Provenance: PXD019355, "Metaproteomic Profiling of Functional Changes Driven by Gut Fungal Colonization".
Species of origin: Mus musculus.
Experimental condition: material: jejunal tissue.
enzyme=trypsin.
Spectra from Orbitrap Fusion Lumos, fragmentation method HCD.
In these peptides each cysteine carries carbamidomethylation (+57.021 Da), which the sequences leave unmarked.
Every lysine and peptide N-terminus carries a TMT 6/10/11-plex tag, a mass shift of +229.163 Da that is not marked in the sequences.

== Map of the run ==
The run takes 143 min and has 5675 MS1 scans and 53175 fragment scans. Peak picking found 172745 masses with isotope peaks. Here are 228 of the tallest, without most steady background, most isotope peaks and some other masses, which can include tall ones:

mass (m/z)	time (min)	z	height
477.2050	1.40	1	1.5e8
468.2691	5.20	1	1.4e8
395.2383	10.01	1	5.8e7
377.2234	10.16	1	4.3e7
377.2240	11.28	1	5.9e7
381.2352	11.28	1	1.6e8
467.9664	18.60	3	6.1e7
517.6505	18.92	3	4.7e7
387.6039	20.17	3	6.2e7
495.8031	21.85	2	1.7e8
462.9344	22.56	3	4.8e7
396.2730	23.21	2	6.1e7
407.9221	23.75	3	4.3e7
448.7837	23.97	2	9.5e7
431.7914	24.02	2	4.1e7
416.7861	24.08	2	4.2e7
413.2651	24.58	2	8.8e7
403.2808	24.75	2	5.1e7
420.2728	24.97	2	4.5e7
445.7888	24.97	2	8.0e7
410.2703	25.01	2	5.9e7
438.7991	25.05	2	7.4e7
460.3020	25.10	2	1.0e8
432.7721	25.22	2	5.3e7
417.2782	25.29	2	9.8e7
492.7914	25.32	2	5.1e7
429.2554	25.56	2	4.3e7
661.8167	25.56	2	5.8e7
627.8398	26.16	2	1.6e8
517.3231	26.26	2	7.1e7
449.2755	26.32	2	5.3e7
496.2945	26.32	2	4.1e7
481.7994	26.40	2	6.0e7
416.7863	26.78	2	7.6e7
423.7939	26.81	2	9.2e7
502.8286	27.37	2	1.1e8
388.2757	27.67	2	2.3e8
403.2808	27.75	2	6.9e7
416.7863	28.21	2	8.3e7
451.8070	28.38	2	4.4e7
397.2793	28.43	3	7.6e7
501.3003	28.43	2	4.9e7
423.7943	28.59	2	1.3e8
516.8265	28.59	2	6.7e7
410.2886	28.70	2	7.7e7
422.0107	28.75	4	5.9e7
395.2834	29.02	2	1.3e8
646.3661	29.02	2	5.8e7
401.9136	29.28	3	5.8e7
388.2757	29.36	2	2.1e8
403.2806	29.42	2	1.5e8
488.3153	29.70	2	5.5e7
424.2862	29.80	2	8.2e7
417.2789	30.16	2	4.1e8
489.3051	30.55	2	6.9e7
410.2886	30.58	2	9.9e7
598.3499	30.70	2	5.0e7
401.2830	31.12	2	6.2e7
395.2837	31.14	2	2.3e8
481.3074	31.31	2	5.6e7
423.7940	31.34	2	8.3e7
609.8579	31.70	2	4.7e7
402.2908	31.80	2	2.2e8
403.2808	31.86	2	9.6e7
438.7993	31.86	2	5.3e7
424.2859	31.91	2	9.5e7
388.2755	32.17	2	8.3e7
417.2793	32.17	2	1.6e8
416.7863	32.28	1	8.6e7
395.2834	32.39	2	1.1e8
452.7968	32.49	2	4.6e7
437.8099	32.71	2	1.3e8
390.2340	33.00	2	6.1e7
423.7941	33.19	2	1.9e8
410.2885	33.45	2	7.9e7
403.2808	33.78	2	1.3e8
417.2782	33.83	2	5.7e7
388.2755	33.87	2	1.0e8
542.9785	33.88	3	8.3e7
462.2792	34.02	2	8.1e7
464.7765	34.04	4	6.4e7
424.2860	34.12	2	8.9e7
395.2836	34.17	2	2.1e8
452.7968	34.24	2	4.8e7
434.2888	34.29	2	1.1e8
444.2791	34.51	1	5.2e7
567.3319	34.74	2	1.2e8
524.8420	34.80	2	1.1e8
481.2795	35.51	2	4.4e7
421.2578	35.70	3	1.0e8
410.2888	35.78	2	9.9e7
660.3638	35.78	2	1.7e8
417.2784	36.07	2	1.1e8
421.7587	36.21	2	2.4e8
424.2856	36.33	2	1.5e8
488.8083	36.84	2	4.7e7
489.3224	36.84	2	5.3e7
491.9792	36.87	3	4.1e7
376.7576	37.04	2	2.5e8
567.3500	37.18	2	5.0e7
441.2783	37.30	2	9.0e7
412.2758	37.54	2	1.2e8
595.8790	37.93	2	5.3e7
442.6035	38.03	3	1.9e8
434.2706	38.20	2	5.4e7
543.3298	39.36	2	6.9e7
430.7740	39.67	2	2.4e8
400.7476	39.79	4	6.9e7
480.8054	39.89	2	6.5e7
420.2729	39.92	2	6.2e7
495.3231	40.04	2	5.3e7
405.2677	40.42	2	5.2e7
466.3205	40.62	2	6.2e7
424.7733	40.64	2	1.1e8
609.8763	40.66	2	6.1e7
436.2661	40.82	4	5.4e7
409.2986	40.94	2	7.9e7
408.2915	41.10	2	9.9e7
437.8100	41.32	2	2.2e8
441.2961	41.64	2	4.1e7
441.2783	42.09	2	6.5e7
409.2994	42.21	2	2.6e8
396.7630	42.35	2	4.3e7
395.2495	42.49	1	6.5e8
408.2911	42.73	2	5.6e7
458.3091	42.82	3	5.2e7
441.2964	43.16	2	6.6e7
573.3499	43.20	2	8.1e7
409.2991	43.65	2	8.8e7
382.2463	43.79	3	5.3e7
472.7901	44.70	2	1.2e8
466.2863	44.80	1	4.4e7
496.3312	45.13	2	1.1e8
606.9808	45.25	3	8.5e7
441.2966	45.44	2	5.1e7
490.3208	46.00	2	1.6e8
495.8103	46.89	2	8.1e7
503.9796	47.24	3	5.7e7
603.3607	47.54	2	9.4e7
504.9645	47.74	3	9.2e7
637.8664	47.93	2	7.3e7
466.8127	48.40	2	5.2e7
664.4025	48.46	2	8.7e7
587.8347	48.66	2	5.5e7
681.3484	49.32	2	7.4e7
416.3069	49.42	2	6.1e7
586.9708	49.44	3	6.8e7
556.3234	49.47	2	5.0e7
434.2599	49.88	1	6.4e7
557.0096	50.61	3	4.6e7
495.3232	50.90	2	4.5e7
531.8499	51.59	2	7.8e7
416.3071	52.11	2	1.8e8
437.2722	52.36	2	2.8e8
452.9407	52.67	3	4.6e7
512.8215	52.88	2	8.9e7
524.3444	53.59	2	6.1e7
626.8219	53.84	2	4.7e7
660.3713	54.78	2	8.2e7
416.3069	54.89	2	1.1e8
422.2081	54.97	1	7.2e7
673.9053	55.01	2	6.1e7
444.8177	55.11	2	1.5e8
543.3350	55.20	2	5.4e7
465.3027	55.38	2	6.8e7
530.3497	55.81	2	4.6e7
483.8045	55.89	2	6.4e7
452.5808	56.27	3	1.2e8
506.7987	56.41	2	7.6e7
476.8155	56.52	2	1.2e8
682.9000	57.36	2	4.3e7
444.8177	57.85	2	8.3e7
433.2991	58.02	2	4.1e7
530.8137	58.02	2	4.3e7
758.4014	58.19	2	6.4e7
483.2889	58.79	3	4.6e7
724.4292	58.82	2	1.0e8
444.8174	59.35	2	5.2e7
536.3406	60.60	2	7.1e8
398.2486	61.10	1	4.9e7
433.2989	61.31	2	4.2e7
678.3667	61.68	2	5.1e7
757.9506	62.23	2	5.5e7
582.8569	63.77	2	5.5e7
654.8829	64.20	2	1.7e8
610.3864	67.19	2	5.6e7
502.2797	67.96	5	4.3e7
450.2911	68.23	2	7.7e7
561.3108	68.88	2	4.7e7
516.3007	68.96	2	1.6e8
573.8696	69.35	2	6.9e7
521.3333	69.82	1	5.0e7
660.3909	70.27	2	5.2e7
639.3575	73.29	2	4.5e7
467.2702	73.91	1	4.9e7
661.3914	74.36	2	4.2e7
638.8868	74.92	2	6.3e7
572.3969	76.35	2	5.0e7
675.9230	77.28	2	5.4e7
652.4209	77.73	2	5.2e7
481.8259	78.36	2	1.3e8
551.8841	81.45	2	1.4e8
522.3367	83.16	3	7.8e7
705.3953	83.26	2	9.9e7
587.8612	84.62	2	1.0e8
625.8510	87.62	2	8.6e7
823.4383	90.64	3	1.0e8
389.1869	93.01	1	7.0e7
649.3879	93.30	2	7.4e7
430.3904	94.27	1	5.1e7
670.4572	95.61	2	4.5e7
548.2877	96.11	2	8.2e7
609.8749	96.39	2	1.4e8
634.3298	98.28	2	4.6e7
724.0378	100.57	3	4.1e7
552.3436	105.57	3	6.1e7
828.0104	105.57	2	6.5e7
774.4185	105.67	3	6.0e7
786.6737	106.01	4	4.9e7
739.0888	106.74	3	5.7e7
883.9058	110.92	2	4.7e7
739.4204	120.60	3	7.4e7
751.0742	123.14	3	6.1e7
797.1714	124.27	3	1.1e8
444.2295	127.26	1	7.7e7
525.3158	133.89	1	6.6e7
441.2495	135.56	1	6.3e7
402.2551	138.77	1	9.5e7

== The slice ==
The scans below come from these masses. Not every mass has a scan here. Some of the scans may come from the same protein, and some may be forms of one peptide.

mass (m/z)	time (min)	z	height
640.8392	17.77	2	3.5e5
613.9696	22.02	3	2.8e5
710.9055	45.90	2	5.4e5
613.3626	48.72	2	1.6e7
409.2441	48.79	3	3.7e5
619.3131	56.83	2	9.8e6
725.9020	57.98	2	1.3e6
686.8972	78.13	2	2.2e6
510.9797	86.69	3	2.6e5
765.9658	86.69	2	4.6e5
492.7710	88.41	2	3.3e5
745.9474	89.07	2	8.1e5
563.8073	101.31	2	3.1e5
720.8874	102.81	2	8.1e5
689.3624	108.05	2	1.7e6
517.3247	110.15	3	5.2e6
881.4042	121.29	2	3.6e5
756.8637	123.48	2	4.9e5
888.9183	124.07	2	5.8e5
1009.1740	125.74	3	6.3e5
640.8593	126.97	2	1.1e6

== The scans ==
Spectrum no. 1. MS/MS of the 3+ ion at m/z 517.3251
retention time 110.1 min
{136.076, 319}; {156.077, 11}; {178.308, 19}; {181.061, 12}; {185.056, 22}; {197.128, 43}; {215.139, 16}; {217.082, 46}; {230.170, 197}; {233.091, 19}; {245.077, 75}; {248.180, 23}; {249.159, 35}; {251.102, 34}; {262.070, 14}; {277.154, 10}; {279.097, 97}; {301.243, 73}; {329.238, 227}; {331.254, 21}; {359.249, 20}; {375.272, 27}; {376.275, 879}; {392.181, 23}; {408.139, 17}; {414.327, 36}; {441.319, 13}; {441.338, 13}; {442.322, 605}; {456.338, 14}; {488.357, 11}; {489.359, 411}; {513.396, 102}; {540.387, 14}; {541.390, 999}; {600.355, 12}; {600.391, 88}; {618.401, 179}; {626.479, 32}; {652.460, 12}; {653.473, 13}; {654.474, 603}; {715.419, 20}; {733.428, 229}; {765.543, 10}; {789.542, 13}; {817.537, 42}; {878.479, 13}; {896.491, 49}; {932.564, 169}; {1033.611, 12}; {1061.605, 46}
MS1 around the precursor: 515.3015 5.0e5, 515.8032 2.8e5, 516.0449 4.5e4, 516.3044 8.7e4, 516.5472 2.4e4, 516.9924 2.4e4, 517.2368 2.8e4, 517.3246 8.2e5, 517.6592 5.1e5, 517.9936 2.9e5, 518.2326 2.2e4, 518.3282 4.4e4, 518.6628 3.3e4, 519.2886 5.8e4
What it could be:
1) VLVLYDEIK 99%
Ions assigned: {"541.390": "b(3)", "376.275": "y(1)", "442.322": "b(2)", "654.474": "b(4)", "489.359": "y(2)", "136.076": "imm. Y", "733.428": "y(4)", "329.238": "b(1)", "230.170": "whole tag", "618.401": "y(3)", "932.564": "b(6)", "513.396": "a(3)", "279.097": "internal-YD", "600.391": "y(3)-H2O", "245.077": "internal-DE", "301.243": "a(1)", "896.491": "y(5)", "217.082": "internal-DE-CO", "1061.605": "b(7)", "817.537": "b(5)", "414.327": "a(2)", "249.159": "internal-LY-CO", "251.102": "internal-YD-CO", "626.479": "a(4)", "392.181": "internal-LYD", "715.419": "y(4)-H2O", "359.249": "y(1)-NH3", "408.139": "internal-YDE", "878.479": "y(5)-H2O", "789.542": "a(5)", "1033.611": "a(7)", "277.154": "internal-LY"}

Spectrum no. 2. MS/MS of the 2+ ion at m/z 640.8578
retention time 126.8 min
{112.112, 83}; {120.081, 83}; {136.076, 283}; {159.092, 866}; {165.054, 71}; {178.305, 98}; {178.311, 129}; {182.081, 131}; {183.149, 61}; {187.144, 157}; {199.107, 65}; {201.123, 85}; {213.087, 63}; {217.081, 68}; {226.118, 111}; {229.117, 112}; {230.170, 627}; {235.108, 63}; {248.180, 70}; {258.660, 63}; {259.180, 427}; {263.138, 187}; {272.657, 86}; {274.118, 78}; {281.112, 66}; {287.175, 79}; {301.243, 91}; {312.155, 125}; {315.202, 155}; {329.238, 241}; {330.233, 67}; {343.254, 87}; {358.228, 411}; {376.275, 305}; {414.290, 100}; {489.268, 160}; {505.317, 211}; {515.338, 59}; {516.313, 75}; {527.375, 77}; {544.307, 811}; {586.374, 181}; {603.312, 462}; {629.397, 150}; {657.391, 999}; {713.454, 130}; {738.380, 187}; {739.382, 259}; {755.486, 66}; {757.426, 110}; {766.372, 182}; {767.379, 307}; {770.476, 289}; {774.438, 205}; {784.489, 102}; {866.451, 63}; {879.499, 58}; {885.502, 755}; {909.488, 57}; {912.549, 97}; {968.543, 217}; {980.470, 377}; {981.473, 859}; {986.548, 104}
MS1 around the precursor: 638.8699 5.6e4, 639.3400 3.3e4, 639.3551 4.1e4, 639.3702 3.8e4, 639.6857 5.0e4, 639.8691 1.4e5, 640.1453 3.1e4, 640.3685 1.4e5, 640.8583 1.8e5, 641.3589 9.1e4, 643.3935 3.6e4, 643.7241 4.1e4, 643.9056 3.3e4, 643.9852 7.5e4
What it could be:
1) QWLIDTLY 99%
Ions assigned: {"657.391": "b(3)", "159.092": "imm. W", "544.307": "b(2)", "885.502": "b(5)", "230.170": "whole tag", "358.228": "b(1)", "770.476": "b(4)", "136.076": "imm. Y", "968.543": "b(6)-H2O", "629.397": "a(3)", "182.081": "y(1)", "986.548": "b(6)", "516.313": "a(2)", "330.233": "a(1)"}

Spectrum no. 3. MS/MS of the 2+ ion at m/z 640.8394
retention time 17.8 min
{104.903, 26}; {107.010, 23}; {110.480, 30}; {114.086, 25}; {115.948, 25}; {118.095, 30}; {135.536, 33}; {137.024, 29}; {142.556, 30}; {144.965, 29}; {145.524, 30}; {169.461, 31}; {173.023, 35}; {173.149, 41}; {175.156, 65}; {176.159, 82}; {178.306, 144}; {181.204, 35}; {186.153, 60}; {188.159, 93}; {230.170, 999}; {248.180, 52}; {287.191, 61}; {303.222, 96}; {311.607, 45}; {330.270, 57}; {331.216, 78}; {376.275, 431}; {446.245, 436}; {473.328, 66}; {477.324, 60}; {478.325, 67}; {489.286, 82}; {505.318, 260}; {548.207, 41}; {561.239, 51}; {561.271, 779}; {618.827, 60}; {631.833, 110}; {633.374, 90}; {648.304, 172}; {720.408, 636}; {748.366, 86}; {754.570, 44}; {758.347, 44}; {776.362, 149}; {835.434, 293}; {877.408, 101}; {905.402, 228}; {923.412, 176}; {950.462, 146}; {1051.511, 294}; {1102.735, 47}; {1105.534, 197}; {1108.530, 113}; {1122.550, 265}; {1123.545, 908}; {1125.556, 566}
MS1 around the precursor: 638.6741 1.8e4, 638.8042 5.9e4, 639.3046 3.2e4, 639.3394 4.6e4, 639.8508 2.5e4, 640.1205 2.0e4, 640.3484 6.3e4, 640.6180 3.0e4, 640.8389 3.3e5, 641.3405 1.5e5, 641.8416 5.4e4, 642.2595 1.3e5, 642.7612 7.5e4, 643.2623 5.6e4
What it could be:
1) TDDSQEK 99%
Ions assigned: {"230.170": "whole tag", "561.271": "b(3)", "720.408": "y(4)", "446.245": "b(2)", "376.275": "y(1)", "835.434": "y(5)", "505.318": "y(2)", "905.402": "b(6)", "648.304": "b(4)", "776.362": "b(5)", "950.462": "y(6)", "631.833": "p-H2O++", "877.408": "a(6)", "303.222": "a(1)", "633.374": "y(3)", "748.366": "a(5)", "331.216": "b(1)", "758.347": "b(5)-H2O"}

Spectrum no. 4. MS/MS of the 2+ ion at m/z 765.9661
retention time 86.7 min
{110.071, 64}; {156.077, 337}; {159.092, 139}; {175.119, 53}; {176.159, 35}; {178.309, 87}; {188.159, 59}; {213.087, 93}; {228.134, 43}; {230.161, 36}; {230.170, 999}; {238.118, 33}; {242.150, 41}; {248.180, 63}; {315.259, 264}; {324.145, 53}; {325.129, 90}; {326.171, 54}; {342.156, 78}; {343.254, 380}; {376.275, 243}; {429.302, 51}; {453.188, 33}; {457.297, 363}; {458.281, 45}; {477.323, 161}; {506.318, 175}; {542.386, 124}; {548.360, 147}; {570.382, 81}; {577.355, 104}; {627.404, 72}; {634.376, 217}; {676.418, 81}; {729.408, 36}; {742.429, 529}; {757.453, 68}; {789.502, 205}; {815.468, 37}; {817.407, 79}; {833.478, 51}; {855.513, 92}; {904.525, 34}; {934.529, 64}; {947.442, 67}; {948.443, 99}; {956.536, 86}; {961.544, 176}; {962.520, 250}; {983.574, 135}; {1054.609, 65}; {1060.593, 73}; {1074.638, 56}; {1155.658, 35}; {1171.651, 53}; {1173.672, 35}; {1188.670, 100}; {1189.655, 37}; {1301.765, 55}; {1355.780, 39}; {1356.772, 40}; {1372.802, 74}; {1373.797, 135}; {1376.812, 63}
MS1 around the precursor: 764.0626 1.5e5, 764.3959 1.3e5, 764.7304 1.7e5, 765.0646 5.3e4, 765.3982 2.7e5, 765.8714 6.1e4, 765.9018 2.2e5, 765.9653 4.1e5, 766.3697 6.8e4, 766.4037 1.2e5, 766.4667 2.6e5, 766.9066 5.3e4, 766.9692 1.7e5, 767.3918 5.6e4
What it could be:
1) LNIGDLQATK 99%
Ions assigned: {"230.170": "whole tag", "742.429": "b(5)", "343.254": "b(1)", "457.297": "b(2)", "315.259": "a(1)", "376.275": "y(1)", "789.502": "y(5)", "961.544": "y(7)", "477.323": "y(2)", "548.360": "y(3)", "983.574": "b(7)", "542.386": "a(3)", "1188.670": "y(9)", "855.513": "b(6)", "676.418": "y(4)", "570.382": "b(3)", "627.404": "b(4)", "757.453": "p-NH3++", "1054.609": "b(8)", "1074.638": "y(8)", "1171.651": "y(9)-NH3", "429.302": "a(2)", "228.134": "internal-NI", "242.150": "internal-LQ", "1155.658": "b(9)", "904.525": "y(6)"}

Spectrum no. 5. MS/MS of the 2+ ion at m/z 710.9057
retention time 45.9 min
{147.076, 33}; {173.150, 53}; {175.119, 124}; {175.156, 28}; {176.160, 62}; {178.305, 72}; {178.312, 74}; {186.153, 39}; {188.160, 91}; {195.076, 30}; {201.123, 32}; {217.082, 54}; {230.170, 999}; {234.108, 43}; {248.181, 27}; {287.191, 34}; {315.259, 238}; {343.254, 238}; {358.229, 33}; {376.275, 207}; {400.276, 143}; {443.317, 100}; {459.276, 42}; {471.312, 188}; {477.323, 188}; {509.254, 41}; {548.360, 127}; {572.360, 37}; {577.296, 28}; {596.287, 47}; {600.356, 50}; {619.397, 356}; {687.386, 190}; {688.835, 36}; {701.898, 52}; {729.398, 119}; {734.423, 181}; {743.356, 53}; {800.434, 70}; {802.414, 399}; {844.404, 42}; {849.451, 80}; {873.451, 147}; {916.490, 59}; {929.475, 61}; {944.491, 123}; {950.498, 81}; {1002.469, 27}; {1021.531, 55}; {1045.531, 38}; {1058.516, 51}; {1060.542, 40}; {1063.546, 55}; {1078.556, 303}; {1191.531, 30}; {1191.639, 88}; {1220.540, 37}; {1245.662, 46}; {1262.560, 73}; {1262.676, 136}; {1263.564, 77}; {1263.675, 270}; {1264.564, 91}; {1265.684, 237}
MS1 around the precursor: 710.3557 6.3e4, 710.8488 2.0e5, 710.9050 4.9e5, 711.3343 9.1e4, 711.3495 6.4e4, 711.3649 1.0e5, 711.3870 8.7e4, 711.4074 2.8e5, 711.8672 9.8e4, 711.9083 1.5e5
What it could be:
1) IGATDDAATK 99%
Ions assigned: {"230.170": "whole tag", "802.414": "b(6)", "619.397": "y(4)", "1078.556": "y(9)", "315.259": "a(1)", "343.254": "b(1)", "376.275": "y(1)", "687.386": "b(5)", "477.323": "y(2)", "471.312": "b(3)", "734.423": "y(5)", "873.451": "b(7)", "400.276": "b(2)", "548.360": "y(3)", "944.491": "b(8)", "443.317": "a(3)", "950.498": "y(7)", "849.451": "y(6)", "916.490": "a(8)", "1021.531": "y(8)", "217.082": "internal-TD", "701.898": "p-H2O++", "1060.542": "y(9)-H2O", "1045.531": "b(9)", "572.360": "b(4)"}

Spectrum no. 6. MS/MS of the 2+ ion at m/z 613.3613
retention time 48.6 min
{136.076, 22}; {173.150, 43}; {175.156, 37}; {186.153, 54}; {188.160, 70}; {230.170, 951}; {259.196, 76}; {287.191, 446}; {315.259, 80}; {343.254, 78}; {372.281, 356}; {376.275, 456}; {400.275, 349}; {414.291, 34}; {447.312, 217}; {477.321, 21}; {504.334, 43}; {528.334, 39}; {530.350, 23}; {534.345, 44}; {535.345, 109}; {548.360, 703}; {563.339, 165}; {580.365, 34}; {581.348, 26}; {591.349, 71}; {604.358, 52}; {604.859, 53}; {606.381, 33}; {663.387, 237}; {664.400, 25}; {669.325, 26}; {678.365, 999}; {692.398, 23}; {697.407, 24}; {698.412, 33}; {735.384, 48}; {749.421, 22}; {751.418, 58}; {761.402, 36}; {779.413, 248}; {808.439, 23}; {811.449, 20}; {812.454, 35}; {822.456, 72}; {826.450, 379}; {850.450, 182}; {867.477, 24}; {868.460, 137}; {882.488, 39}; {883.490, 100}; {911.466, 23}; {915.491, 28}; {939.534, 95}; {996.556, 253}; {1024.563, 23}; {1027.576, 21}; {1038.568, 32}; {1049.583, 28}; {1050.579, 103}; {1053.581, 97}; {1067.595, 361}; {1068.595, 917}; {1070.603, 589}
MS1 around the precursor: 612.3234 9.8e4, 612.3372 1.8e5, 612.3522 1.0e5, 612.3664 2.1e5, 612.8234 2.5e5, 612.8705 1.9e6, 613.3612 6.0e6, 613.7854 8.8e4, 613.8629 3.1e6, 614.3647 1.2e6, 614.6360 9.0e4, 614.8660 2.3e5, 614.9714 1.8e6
What it could be:
1) GIYDTAK 99%
Ions assigned: {"678.365": "b(4)", "230.170": "whole tag", "548.360": "y(3)", "376.275": "y(1)", "287.191": "b(1)", "826.450": "y(5)", "372.281": "a(2)", "400.275": "b(2)", "779.413": "b(5)", "663.387": "y(4)", "447.312": "y(2)", "850.450": "b(6)", "563.339": "b(3)", "535.345": "a(3)", "939.534": "y(6)", "259.196": "a(1)", "822.456": "a(6)", "751.418": "a(5)", "604.859": "p-H2O++ 13C", "604.358": "p-H2O++", "761.402": "b(5)-H2O", "530.350": "y(3)-H2O", "808.439": "y(5)-H2O", "136.076": "imm. Y"}

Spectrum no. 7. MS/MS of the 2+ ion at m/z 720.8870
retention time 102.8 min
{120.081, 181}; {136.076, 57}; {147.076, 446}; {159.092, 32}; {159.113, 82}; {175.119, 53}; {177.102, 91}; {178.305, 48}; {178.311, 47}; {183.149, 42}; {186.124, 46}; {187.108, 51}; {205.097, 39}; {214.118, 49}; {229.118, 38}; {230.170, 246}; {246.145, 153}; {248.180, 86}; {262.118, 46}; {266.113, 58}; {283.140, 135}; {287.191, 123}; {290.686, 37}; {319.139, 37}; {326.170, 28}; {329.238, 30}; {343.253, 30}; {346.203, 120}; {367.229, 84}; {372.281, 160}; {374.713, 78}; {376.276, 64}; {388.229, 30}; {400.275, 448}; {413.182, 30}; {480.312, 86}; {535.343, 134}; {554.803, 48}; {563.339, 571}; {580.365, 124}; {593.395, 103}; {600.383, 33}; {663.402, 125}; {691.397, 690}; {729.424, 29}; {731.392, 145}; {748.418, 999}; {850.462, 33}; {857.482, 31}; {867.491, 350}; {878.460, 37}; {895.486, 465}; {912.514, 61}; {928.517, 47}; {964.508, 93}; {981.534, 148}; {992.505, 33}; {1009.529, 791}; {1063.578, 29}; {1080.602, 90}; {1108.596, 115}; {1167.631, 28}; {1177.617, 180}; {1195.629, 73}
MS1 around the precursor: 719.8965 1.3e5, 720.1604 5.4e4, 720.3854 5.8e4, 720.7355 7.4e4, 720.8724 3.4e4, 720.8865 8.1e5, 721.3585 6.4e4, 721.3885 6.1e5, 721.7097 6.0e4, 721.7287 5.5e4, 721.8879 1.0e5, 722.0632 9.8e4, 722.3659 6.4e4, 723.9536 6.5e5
What it could be:
1) GLYQGFNVSVQ 99%
Ions assigned: {"748.418": "b(5)", "1009.529": "b(7)", "691.397": "b(4)", "563.339": "b(3)", "895.486": "b(6)", "400.275": "b(2)", "147.076": "y(1)", "867.491": "a(6)", "230.170": "whole tag", "120.081": "imm. F", "1177.617": "b(9)-H2O", "372.281": "a(2)", "246.145": "y(2)", "981.534": "a(7)", "731.392": "b(5)-NH3", "535.343": "a(3)", "663.402": "a(4)", "287.191": "b(1)", "1108.596": "b(8)", "177.102": "internal-GF-CO", "1080.602": "a(8)", "159.113": "internal-VS-CO", "1195.629": "b(9)", "136.076": "imm. Y", "187.108": "internal-VS", "214.118": "internal-NV", "186.124": "internal-NV-CO", "262.118": "internal-FN", "205.097": "internal-GF", "229.118": "y(2)-NH3", "878.460": "b(6)-NH3", "319.139": "internal-GFN", "992.505": "b(7)-NH3", "1167.631": "a(9)"}

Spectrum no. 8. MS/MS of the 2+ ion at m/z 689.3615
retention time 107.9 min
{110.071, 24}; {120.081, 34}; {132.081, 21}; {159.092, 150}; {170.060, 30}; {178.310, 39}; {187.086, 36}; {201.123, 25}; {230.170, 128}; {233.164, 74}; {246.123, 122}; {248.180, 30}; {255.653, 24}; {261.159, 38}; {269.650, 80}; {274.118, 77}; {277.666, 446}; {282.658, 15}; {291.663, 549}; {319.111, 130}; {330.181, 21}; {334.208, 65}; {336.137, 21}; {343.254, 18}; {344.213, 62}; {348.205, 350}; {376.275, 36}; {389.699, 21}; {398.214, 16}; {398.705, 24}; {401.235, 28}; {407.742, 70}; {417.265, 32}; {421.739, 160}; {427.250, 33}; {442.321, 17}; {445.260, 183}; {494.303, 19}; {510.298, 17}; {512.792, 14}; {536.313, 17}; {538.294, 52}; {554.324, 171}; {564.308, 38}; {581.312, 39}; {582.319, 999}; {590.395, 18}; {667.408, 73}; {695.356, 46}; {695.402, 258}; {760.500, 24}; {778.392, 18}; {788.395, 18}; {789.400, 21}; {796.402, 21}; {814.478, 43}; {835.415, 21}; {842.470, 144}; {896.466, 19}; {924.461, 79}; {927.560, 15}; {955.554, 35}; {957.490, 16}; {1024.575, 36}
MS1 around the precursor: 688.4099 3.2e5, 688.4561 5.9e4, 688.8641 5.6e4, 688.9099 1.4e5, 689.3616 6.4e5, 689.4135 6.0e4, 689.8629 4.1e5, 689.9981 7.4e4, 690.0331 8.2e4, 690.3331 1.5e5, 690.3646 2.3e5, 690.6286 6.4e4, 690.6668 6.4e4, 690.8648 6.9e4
What it could be:
1) NTHIFISWM 99%
Ions assigned: {"582.319": "b(3)", "348.205": "b(4)++", "695.402": "b(4)", "445.260": "b(2)", "554.324": "a(3)", "421.739": "b(5)++", "159.092": "imm. W", "842.470": "b(5)", "230.170": "whole tag", "246.123": "internal-SW-CO", "274.118": "internal-SW", "233.164": "internal-IF-CO", "667.408": "a(4)", "344.213": "b(1)", "814.478": "a(5)", "261.159": "internal-IF", "564.308": "b(3)-H2O", "1024.575": "b(7)-H2O", "955.554": "b(6)", "120.081": "imm. F", "427.250": "b(2)-H2O", "417.265": "a(2)", "201.123": "internal-IS", "110.071": "imm. H", "796.402": "y(6)", "336.137": "y(2)", "778.392": "y(6)-H2O", "927.560": "a(6)", "512.792": "b(7)-H2O++"}

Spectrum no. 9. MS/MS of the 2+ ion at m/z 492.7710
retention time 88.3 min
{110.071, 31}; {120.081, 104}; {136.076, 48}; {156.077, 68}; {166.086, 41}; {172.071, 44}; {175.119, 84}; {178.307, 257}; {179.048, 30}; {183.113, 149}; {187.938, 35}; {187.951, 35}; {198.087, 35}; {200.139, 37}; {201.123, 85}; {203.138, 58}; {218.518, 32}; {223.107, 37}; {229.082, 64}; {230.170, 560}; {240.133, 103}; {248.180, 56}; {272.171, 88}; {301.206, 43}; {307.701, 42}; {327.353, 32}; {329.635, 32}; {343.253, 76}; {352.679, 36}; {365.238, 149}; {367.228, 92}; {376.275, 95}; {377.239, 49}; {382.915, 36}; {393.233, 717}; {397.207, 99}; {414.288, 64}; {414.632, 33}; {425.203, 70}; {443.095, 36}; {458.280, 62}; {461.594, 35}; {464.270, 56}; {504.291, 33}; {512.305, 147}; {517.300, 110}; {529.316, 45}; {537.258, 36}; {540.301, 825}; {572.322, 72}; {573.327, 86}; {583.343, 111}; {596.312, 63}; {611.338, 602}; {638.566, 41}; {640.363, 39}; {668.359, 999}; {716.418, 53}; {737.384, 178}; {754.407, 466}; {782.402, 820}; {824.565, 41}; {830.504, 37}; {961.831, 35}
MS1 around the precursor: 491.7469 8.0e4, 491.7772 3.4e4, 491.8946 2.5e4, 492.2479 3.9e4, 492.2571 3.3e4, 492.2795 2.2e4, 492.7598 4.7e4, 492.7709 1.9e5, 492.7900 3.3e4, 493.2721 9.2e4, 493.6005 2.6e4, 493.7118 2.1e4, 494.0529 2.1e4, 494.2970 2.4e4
What it could be:
1) YFAGNLA 80%
Ions assigned: {"668.359": "b(4)", "540.301": "b(2)", "782.402": "b(5)", "393.233": "b(1)", "611.338": "b(3)", "230.170": "whole tag", "754.407": "a(5)", "365.238": "a(1)", "512.305": "a(2)", "583.343": "a(3)", "120.081": "imm. F", "203.138": "y(2)", "136.076": "imm. Y", "172.071": "internal-GN", "640.363": "a(4)"}

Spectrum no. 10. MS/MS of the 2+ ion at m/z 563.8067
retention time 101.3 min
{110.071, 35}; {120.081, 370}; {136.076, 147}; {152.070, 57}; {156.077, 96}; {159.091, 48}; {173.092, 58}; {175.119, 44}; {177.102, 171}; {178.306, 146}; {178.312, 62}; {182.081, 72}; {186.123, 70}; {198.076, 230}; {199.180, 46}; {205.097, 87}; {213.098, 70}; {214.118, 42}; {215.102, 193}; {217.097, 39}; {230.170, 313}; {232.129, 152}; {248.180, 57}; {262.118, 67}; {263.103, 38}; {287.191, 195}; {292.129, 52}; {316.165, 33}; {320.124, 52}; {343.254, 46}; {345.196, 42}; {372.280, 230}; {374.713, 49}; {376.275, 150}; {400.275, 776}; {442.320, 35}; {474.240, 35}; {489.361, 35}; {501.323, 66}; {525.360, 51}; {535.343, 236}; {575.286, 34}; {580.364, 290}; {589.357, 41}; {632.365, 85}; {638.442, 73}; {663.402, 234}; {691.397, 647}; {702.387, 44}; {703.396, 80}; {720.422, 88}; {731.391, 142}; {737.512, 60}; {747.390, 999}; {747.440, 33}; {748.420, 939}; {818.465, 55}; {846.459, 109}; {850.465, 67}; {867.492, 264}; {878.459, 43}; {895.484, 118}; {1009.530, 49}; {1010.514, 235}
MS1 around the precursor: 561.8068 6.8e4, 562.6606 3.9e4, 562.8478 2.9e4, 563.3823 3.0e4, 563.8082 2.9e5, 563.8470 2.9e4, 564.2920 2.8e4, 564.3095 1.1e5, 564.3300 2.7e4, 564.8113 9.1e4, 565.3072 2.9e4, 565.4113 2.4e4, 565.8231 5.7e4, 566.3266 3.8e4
Relative to scan 7, this peptide measures about 314.16 Da lighter. Recurring here: that scan's b(1), b(2), b(4), b(5), b(6) and b(7).
What it could be:
1) GLYQGFNV 99%
Ions assigned: {"748.420": "b(5)", "400.275": "b(2)", "691.397": "b(4)", "120.081": "imm. F", "230.170": "whole tag", "867.492": "a(6)", "535.343": "a(3)", "663.402": "a(4)", "372.280": "a(2)", "287.191": "b(1)", "215.102": "y(2)-NH3", "177.102": "internal-GF-CO", "232.129": "y(2)", "136.076": "imm. Y", "731.391": "b(5)-NH3", "895.484": "b(6)", "720.422": "a(5)", "205.097": "internal-GF", "262.118": "internal-FN", "292.129": "internal-YQ", "1009.530": "b(7)", "878.459": "b(6)-NH3", "214.118": "y(2)-H2O"}

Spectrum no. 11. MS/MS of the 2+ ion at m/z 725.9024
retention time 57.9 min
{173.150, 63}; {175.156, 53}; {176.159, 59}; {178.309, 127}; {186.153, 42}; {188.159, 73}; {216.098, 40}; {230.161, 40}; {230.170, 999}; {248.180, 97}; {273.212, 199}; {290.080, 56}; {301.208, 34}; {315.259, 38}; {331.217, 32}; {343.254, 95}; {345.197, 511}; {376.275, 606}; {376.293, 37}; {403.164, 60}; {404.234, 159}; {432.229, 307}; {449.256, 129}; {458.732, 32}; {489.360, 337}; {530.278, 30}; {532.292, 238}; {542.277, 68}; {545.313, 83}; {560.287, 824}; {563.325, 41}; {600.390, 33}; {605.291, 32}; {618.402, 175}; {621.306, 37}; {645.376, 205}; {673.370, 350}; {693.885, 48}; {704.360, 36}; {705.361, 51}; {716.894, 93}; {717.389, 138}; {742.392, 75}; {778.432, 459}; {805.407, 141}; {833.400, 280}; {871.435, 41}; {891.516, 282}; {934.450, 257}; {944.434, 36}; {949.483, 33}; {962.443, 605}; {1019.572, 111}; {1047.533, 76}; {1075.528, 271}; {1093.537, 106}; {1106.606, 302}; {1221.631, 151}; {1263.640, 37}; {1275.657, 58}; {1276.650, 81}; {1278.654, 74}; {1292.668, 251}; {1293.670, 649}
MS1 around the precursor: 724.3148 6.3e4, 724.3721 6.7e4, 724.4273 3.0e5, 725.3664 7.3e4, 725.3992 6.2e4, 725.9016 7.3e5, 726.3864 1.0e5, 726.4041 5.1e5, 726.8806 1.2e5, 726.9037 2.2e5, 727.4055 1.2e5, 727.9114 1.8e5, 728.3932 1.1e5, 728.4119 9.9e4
What it could be:
1) DSQICELK 99%
Ions assigned: {"230.170": "whole tag", "560.287": "b(3)", "376.275": "y(1)", "962.443": "b(6)", "345.197": "b(1)", "778.432": "y(4)", "673.370": "b(4)", "489.360": "y(2)", "432.229": "b(2)", "1106.606": "y(7)", "891.516": "y(5)", "833.400": "b(5)", "1075.528": "b(7)", "934.450": "a(6)", "532.292": "a(3)", "645.376": "a(4)", "618.402": "y(3)", "404.234": "a(2)", "805.407": "a(5)", "717.389": "p-NH3++", "1019.572": "y(6)", "716.894": "p-H2O++", "1047.533": "a(7)", "542.277": "b(3)-H2O", "403.164": "internal-ICE", "290.080": "internal-CE", "216.098": "internal-SQ", "944.434": "b(6)-H2O", "600.390": "y(3)-H2O"}

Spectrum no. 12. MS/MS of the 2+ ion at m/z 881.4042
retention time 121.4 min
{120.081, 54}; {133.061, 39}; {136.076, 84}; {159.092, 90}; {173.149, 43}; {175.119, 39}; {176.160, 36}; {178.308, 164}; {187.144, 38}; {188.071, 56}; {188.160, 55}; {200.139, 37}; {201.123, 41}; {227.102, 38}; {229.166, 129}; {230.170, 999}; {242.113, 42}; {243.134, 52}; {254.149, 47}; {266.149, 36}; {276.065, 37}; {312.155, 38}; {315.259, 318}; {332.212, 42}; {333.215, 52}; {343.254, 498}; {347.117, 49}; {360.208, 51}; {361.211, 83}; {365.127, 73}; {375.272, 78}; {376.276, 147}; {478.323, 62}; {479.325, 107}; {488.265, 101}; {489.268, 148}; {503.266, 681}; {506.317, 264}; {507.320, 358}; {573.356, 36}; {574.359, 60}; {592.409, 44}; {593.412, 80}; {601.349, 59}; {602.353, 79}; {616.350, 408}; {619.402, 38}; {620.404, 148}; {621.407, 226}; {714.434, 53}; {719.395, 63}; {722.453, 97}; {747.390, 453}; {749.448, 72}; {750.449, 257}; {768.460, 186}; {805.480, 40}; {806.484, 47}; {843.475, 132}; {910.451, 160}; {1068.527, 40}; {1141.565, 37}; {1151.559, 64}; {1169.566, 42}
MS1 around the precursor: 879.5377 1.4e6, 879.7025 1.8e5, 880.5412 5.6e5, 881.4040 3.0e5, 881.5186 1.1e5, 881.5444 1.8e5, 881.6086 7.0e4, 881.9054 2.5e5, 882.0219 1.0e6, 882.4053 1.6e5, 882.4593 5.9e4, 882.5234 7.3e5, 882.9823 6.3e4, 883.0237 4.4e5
What it could be:
1) GTDIMYTGTLDCW 99%
Ions assigned: {"230.170": "whole tag", "503.266": "b(3)", "747.390": "b(5)", "616.350": "b(4)", "910.451": "b(6)", "159.092": "imm. W", "136.076": "imm. Y", "365.127": "y(2)", "1151.559": "b(9)-H2O", "719.395": "a(5)", "347.117": "y(2)-H2O", "1169.566": "b(9)", "1068.527": "b(8)"}

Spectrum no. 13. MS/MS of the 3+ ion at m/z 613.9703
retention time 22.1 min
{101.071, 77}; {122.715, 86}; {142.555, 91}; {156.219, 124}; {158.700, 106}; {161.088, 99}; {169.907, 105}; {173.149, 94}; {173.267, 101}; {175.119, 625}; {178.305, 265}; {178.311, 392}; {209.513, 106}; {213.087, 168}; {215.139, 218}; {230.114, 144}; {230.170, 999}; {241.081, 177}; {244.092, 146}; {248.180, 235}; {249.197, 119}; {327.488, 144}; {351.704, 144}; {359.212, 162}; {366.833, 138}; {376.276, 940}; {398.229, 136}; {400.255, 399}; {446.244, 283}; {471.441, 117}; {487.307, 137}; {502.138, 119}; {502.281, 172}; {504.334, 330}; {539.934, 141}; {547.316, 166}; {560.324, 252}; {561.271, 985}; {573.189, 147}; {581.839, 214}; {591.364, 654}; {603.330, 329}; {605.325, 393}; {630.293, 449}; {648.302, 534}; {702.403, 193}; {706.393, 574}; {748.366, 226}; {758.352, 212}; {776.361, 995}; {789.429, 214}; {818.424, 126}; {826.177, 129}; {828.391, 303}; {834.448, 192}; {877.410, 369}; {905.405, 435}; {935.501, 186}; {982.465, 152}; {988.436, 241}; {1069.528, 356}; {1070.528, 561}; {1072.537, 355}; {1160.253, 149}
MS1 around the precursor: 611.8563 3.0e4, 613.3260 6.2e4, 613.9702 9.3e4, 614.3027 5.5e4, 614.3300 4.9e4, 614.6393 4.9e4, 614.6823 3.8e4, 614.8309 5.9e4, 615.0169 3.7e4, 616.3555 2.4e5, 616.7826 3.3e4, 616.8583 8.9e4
What it could be:
1) TDDSQETQDSQK 99%
Ions assigned: {"230.170": "whole tag", "776.361": "b(5)", "561.271": "b(3)", "376.276": "y(1)", "591.364": "y(3)", "706.393": "y(4)", "648.302": "b(4)", "630.293": "b(4)-H2O", "905.405": "b(6)", "877.410": "a(6)", "504.334": "y(2)", "446.244": "b(2)", "988.436": "b(7)-H2O", "748.366": "a(5)", "758.352": "b(5)-H2O", "834.448": "y(5)", "935.501": "y(6)", "487.307": "y(2)-NH3", "101.071": "imm. Q"}

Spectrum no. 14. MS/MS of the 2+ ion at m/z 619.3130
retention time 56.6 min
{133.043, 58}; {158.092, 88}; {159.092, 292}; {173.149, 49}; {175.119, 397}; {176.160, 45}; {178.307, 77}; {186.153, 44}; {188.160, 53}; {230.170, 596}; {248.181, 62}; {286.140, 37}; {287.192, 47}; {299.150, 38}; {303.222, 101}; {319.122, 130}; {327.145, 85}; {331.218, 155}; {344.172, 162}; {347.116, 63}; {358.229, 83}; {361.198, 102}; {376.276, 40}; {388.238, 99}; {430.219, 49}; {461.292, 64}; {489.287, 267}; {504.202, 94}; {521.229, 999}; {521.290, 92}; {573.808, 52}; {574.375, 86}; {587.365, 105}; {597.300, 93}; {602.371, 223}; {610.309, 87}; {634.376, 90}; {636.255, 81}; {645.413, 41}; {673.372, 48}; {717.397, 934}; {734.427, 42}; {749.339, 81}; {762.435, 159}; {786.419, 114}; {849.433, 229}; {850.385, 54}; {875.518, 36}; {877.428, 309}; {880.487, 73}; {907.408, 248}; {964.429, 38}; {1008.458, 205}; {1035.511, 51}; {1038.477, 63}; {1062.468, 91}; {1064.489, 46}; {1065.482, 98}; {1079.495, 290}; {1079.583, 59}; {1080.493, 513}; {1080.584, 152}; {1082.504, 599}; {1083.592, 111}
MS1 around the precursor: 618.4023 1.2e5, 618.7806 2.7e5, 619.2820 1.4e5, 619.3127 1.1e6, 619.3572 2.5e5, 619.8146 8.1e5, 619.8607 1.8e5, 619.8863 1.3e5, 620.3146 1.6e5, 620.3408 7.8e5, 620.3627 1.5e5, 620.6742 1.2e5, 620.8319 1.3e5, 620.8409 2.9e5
What it could be:
1) TGTLDCWR 99%
Ions assigned: {"521.229": "y(3)", "717.397": "b(5)", "230.170": "whole tag", "175.119": "y(1)", "877.428": "b(6)", "159.092": "imm. W", "489.287": "b(3)", "907.408": "y(7)", "849.433": "a(6)", "602.371": "b(4)", "344.172": "y(2)-NH3", "331.218": "b(1)", "319.122": "internal-CW-CO", "361.198": "y(2)", "303.222": "a(1)", "388.238": "b(2)", "504.202": "y(3)-NH3", "158.092": "y(1)-NH3", "610.309": "p-H2O++", "574.375": "a(4)", "749.339": "y(5)", "636.255": "y(4)", "461.292": "a(3)", "347.116": "internal-CW", "133.043": "imm. C(cam)", "850.385": "y(6)"}

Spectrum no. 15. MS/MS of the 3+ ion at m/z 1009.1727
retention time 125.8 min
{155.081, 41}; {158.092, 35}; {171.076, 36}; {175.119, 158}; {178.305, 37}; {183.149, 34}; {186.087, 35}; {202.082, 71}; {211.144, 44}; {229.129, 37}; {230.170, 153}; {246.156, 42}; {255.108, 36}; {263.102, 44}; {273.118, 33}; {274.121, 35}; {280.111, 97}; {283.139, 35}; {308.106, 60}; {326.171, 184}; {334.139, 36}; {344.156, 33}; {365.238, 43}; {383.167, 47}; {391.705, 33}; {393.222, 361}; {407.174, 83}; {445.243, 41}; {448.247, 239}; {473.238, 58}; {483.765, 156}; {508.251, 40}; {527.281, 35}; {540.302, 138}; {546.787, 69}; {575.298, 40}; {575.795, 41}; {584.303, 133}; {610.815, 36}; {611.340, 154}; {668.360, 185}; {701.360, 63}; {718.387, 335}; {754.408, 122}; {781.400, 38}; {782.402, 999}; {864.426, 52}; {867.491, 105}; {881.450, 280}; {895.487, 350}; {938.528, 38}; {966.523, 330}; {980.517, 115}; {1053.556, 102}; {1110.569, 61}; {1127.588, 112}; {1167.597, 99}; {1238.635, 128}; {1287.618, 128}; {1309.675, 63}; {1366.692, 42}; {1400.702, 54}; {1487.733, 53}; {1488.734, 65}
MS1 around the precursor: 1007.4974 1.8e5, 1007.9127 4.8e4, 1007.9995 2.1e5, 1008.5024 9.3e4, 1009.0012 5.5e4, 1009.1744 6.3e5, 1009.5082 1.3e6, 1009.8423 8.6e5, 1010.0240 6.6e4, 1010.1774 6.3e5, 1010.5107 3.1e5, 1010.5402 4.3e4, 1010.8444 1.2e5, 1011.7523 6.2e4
What it could be:
1) YFAGNLASGGAAGATSLCFVYPLDFAR 99%
Ions assigned: {"782.402": "b(5)", "393.222": "y(3)", "895.487": "b(6)", "718.387": "y(6)", "966.523": "b(7)", "881.450": "y(7)", "668.360": "b(4)", "326.171": "internal-PLD", "175.119": "y(1)", "611.340": "b(3)", "230.170": "whole tag", "540.302": "b(2)", "1287.618": "y(10)", "1238.635": "b(11)", "754.408": "a(5)", "980.517": "y(8)", "1127.588": "y(9)", "867.491": "a(6)", "1053.556": "b(8)", "1167.597": "b(10)", "280.111": "internal-CF-CO", "407.174": "internal-CFV", "202.082": "internal-SGG", "1488.734": "y(12) 13C", "1309.675": "b(12)", "701.360": "y(6)-NH3", "1110.569": "b(9)", "308.106": "internal-CF", "473.238": "internal-PLDF", "1400.702": "y(11)", "1487.733": "y(12)", "864.426": "y(7)-NH3", "211.144": "internal-PL", "263.102": "internal-DF", "365.238": "a(1)", "246.156": "y(2)", "1366.692": "b(13)", "508.251": "y(4)", "938.528": "a(7)", "229.129": "y(2)-NH3", "334.139": "internal-DFA", "158.092": "y(1)-NH3", "186.087": "internal-GGA", "274.121": "internal-LC", "183.149": "internal-PL-CO", "273.118": "internal-ASGG"}

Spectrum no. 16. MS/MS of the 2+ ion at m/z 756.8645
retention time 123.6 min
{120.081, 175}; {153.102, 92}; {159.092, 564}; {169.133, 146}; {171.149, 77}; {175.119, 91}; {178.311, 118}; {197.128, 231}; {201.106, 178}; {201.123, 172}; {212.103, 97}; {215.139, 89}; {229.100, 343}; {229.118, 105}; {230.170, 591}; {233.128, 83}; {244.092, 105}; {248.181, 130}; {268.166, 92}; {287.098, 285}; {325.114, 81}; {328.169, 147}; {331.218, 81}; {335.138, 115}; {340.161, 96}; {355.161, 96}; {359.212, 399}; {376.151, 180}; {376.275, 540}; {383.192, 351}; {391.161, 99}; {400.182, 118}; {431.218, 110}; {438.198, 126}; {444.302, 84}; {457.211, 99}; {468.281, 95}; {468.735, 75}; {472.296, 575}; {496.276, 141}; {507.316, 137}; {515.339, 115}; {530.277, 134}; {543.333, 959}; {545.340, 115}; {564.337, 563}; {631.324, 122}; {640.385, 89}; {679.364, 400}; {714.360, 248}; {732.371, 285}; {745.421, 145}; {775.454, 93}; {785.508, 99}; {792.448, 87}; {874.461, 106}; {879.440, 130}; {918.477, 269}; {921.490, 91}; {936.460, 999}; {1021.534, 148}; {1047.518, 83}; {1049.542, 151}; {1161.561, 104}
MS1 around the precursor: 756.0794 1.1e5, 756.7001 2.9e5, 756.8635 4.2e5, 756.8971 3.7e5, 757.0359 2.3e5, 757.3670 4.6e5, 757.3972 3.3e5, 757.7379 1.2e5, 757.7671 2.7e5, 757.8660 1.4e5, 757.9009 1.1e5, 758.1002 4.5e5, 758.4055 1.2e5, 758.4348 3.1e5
What it could be:
1) ELAPYDENWF 99%
Ions assigned: {"543.333": "b(3)", "230.170": "whole tag", "472.296": "b(2)", "159.092": "imm. W", "359.212": "b(1)", "918.477": "b(6)", "376.151": "internal-PYD", "120.081": "imm. F", "515.339": "a(3)", "1161.561": "b(8)", "640.385": "b(4)", "444.302": "a(2)", "1047.518": "b(7)", "331.218": "a(1)"}

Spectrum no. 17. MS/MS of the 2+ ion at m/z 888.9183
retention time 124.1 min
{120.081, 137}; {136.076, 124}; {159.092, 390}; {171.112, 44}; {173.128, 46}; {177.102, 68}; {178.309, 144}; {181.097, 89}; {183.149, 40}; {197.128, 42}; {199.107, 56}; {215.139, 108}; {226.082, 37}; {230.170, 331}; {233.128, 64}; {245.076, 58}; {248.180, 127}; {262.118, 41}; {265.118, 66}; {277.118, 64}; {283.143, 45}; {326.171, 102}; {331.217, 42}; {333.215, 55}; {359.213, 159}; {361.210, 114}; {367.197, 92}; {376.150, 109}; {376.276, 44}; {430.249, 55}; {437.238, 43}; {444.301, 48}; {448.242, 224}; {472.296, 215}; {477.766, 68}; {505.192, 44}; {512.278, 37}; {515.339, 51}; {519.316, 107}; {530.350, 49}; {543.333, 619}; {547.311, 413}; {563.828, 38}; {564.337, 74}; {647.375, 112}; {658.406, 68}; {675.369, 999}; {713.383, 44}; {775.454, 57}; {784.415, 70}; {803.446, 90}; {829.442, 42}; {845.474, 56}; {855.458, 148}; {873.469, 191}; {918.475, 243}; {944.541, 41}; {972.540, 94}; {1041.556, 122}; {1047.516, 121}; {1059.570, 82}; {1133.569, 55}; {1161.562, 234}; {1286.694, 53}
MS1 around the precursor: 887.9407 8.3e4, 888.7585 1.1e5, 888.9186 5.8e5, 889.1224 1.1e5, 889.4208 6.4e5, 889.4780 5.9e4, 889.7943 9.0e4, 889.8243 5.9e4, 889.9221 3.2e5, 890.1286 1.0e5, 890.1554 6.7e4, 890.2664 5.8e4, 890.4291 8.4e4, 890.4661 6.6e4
Against scan 16, the neutral mass is about 264.11 Da heavier. The peaks in common include that scan's b(1), b(2), b(3), b(6), b(7) and b(8).
What it could be:
1) ELAPYDENWFYT 99%
Ions assigned: {"543.333": "b(3)", "159.092": "imm. W", "230.170": "whole tag", "918.475": "b(6)", "1161.562": "b(8)", "472.296": "b(2)", "359.213": "b(1)", "120.081": "imm. F", "136.076": "imm. Y", "1047.516": "b(7)", "376.150": "internal-PYD", "803.446": "b(5)", "265.118": "y(2)-H2O", "775.454": "a(5)", "1133.569": "a(8)", "515.339": "a(3)", "444.301": "a(2)", "505.192": "internal-PYDE", "331.217": "a(1)"}

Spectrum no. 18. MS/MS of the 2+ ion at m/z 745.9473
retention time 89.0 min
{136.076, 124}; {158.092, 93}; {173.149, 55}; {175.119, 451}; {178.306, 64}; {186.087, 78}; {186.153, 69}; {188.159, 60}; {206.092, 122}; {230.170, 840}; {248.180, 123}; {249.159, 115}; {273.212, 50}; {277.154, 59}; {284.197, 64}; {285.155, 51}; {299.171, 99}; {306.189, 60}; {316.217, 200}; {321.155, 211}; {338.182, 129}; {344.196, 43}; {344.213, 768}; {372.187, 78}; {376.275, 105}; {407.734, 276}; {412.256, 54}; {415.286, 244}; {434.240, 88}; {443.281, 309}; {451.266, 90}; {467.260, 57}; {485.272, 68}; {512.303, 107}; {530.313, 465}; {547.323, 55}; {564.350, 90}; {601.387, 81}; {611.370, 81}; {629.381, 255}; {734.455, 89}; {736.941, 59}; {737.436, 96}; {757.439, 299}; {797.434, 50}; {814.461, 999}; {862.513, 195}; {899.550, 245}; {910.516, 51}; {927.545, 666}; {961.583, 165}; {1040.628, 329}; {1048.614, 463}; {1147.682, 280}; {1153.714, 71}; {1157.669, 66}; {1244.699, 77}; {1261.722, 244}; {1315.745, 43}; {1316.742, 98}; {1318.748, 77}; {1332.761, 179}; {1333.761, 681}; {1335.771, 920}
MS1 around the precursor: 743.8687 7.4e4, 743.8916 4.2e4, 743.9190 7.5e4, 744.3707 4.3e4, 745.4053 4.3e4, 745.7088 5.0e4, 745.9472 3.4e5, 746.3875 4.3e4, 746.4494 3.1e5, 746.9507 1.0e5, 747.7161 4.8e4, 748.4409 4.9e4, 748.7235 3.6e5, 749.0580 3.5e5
What it could be:
1) NVSVQGIIIYR 99%
Ions assigned: {"814.461": "b(6)", "230.170": "whole tag", "344.213": "b(1)", "927.545": "b(7)", "530.313": "b(3)", "1048.614": "y(9)", "175.119": "y(1)", "1040.628": "b(8)", "443.281": "b(2)", "757.439": "b(5)", "1147.682": "y(10)", "629.381": "b(4)", "899.550": "a(7)", "415.286": "a(2)", "321.155": "y(2)-NH3", "316.217": "a(1)", "862.513": "y(7)", "961.583": "y(8)", "338.182": "y(2)", "136.076": "imm. Y", "249.159": "internal-IY-CO", "512.303": "b(3)-H2O", "299.171": "internal-QGI", "737.436": "p-NH3++", "158.092": "y(1)-NH3", "451.266": "y(3)", "564.350": "y(4)", "734.455": "y(6)", "434.240": "y(3)-NH3", "601.387": "a(4)", "611.370": "b(4)-H2O", "186.087": "internal-QG", "372.187": "internal-SVQG", "1153.714": "b(9)", "284.197": "internal-GII", "736.941": "p-H2O++", "277.154": "internal-IY", "547.323": "y(4)-NH3", "412.256": "internal-QGII", "910.516": "b(7)-NH3", "285.155": "internal-VQG", "797.434": "b(6)-NH3"}

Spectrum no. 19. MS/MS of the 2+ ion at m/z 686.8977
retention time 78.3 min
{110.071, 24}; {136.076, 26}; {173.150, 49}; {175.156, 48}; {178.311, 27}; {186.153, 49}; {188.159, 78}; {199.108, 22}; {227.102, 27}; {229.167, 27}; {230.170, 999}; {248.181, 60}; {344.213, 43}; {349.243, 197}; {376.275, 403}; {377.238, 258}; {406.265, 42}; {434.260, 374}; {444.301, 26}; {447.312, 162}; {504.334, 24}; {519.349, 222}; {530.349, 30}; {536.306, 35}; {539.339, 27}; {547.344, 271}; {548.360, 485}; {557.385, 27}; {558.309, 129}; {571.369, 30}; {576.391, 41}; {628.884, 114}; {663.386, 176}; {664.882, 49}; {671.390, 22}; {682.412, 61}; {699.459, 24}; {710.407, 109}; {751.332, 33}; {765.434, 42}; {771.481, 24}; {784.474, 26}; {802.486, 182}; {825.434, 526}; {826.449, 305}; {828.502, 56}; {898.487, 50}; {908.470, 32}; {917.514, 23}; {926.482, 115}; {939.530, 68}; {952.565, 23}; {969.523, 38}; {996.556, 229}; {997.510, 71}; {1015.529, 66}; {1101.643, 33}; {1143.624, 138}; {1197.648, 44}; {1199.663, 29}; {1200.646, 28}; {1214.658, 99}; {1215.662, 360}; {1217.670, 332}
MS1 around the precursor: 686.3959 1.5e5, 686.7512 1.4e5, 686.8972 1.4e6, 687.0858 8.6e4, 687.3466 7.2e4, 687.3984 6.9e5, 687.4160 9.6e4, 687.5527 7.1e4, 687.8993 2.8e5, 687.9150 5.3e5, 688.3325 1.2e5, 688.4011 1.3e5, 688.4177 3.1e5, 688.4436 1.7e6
Against scan 6, this peptide measures about 147.07 Da heavier. The peaks in common include that scan's y(1), y(2), y(3), y(4), y(5) and y(6). Moved by the same mass: scan 6's b(1) to 434.260 (b(2) here), b(2) to 547.344 (b(3) here), b(3) to 710.407 (b(4) here), b(4) to 825.434 (b(5) here), b(5) to 926.482 (b(6) here).
What it could be:
1) FGIYDTAK 99%
Ions assigned: {"230.170": "whole tag", "825.434": "b(5)", "548.360": "y(3)", "376.275": "y(1)", "434.260": "b(2)", "826.449": "y(5)", "547.344": "b(3)", "377.238": "b(1)", "996.556": "y(7)", "519.349": "a(3)", "349.243": "a(1)", "663.386": "y(4)", "447.312": "y(2)", "926.482": "b(6)", "710.407": "b(4)", "997.510": "b(7)", "939.530": "y(6)", "682.412": "a(4)", "898.487": "a(6)", "406.265": "a(2)", "969.523": "a(7)", "908.470": "b(6)-H2O", "530.349": "y(3)-H2O", "136.076": "imm. Y"}

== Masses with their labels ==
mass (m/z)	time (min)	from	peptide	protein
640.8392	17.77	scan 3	TDDSQEK	Mcm3
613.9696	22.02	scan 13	TDDSQETQDSQK	Mcm3
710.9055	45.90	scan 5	IGATDDAATK	Manf
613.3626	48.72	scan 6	GIYDTAK	Slc25a5
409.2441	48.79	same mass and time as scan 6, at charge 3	GIYDTAK	Slc25a5
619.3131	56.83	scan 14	TGTLDCWR	Slc25a5 (or a close relative)
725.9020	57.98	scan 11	DSQICELK	Manf (or a close relative)
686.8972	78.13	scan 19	FGIYDTAK	Slc25a5
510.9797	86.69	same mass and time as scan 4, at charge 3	LNIGDLQATK	Psmd13
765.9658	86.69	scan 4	LNIGDLQATK	Psmd13
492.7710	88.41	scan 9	YFAGNLA (uncertain)	Slc25a5 (or a close relative), if the peptide is right
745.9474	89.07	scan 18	NVSVQGIIIYR	Slc25a5
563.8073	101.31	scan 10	GLYQGFNV	Slc25a5
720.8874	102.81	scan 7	GLYQGFNVSVQ	Slc25a5
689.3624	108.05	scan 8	NTHIFISWM	Slc25a5
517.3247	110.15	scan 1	VLVLYDEIK	Slc25a5 (or a close relative)
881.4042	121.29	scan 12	GTDIMYTGTLDCW	Slc25a5
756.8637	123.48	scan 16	ELAPYDENWF	Rps19
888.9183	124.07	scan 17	ELAPYDENWFYT	Rps19
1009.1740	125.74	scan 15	YFAGNLASGGAAGATSLCFVYPLDFAR	Slc25a5 (or a close relative)
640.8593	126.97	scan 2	QWLIDTLY	Psmd13

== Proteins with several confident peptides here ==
- Scans 1, 6, 7, 8, 10, 12, 14, 15, 18 and 19: 10 peptides of ADP/ATP translocase 2 (Slc25a5, P51881). These scans cover residues 112-138, 172-188, 192-199, 207-215, 246-259 and 287-295 of its 298 residues. 3 of the peptides could also come from a close relative. Scan 9 may belong here too.
- Scans 2 and 4: 2 peptides of 26S proteasome non-ATPase regulatory subunit 13 (Psmd13, Q9WVJ2). These scans cover residues 123-132 and 231-238 of its 376 residues.
- Scans 3 and 13: 2 peptides of DNA replication licensing factor MCM3 (Mcm3, P25206). These scans cover residues 722-740 of its 812 residues.
- Scans 5 and 11: 2 peptides of Mesencephalic astrocyte-derived neurotrophic factor (Manf, Q9CXI5). These scans cover residues 75-84 and 110-117 of its 179 residues. 1 of the peptides could also come from a close relative.
- Scans 16 and 17: 2 peptides of Small ribosomal subunit protein eS19 (Rps19, Q9CZX8). These scans cover residues 44-55 of its 145 residues.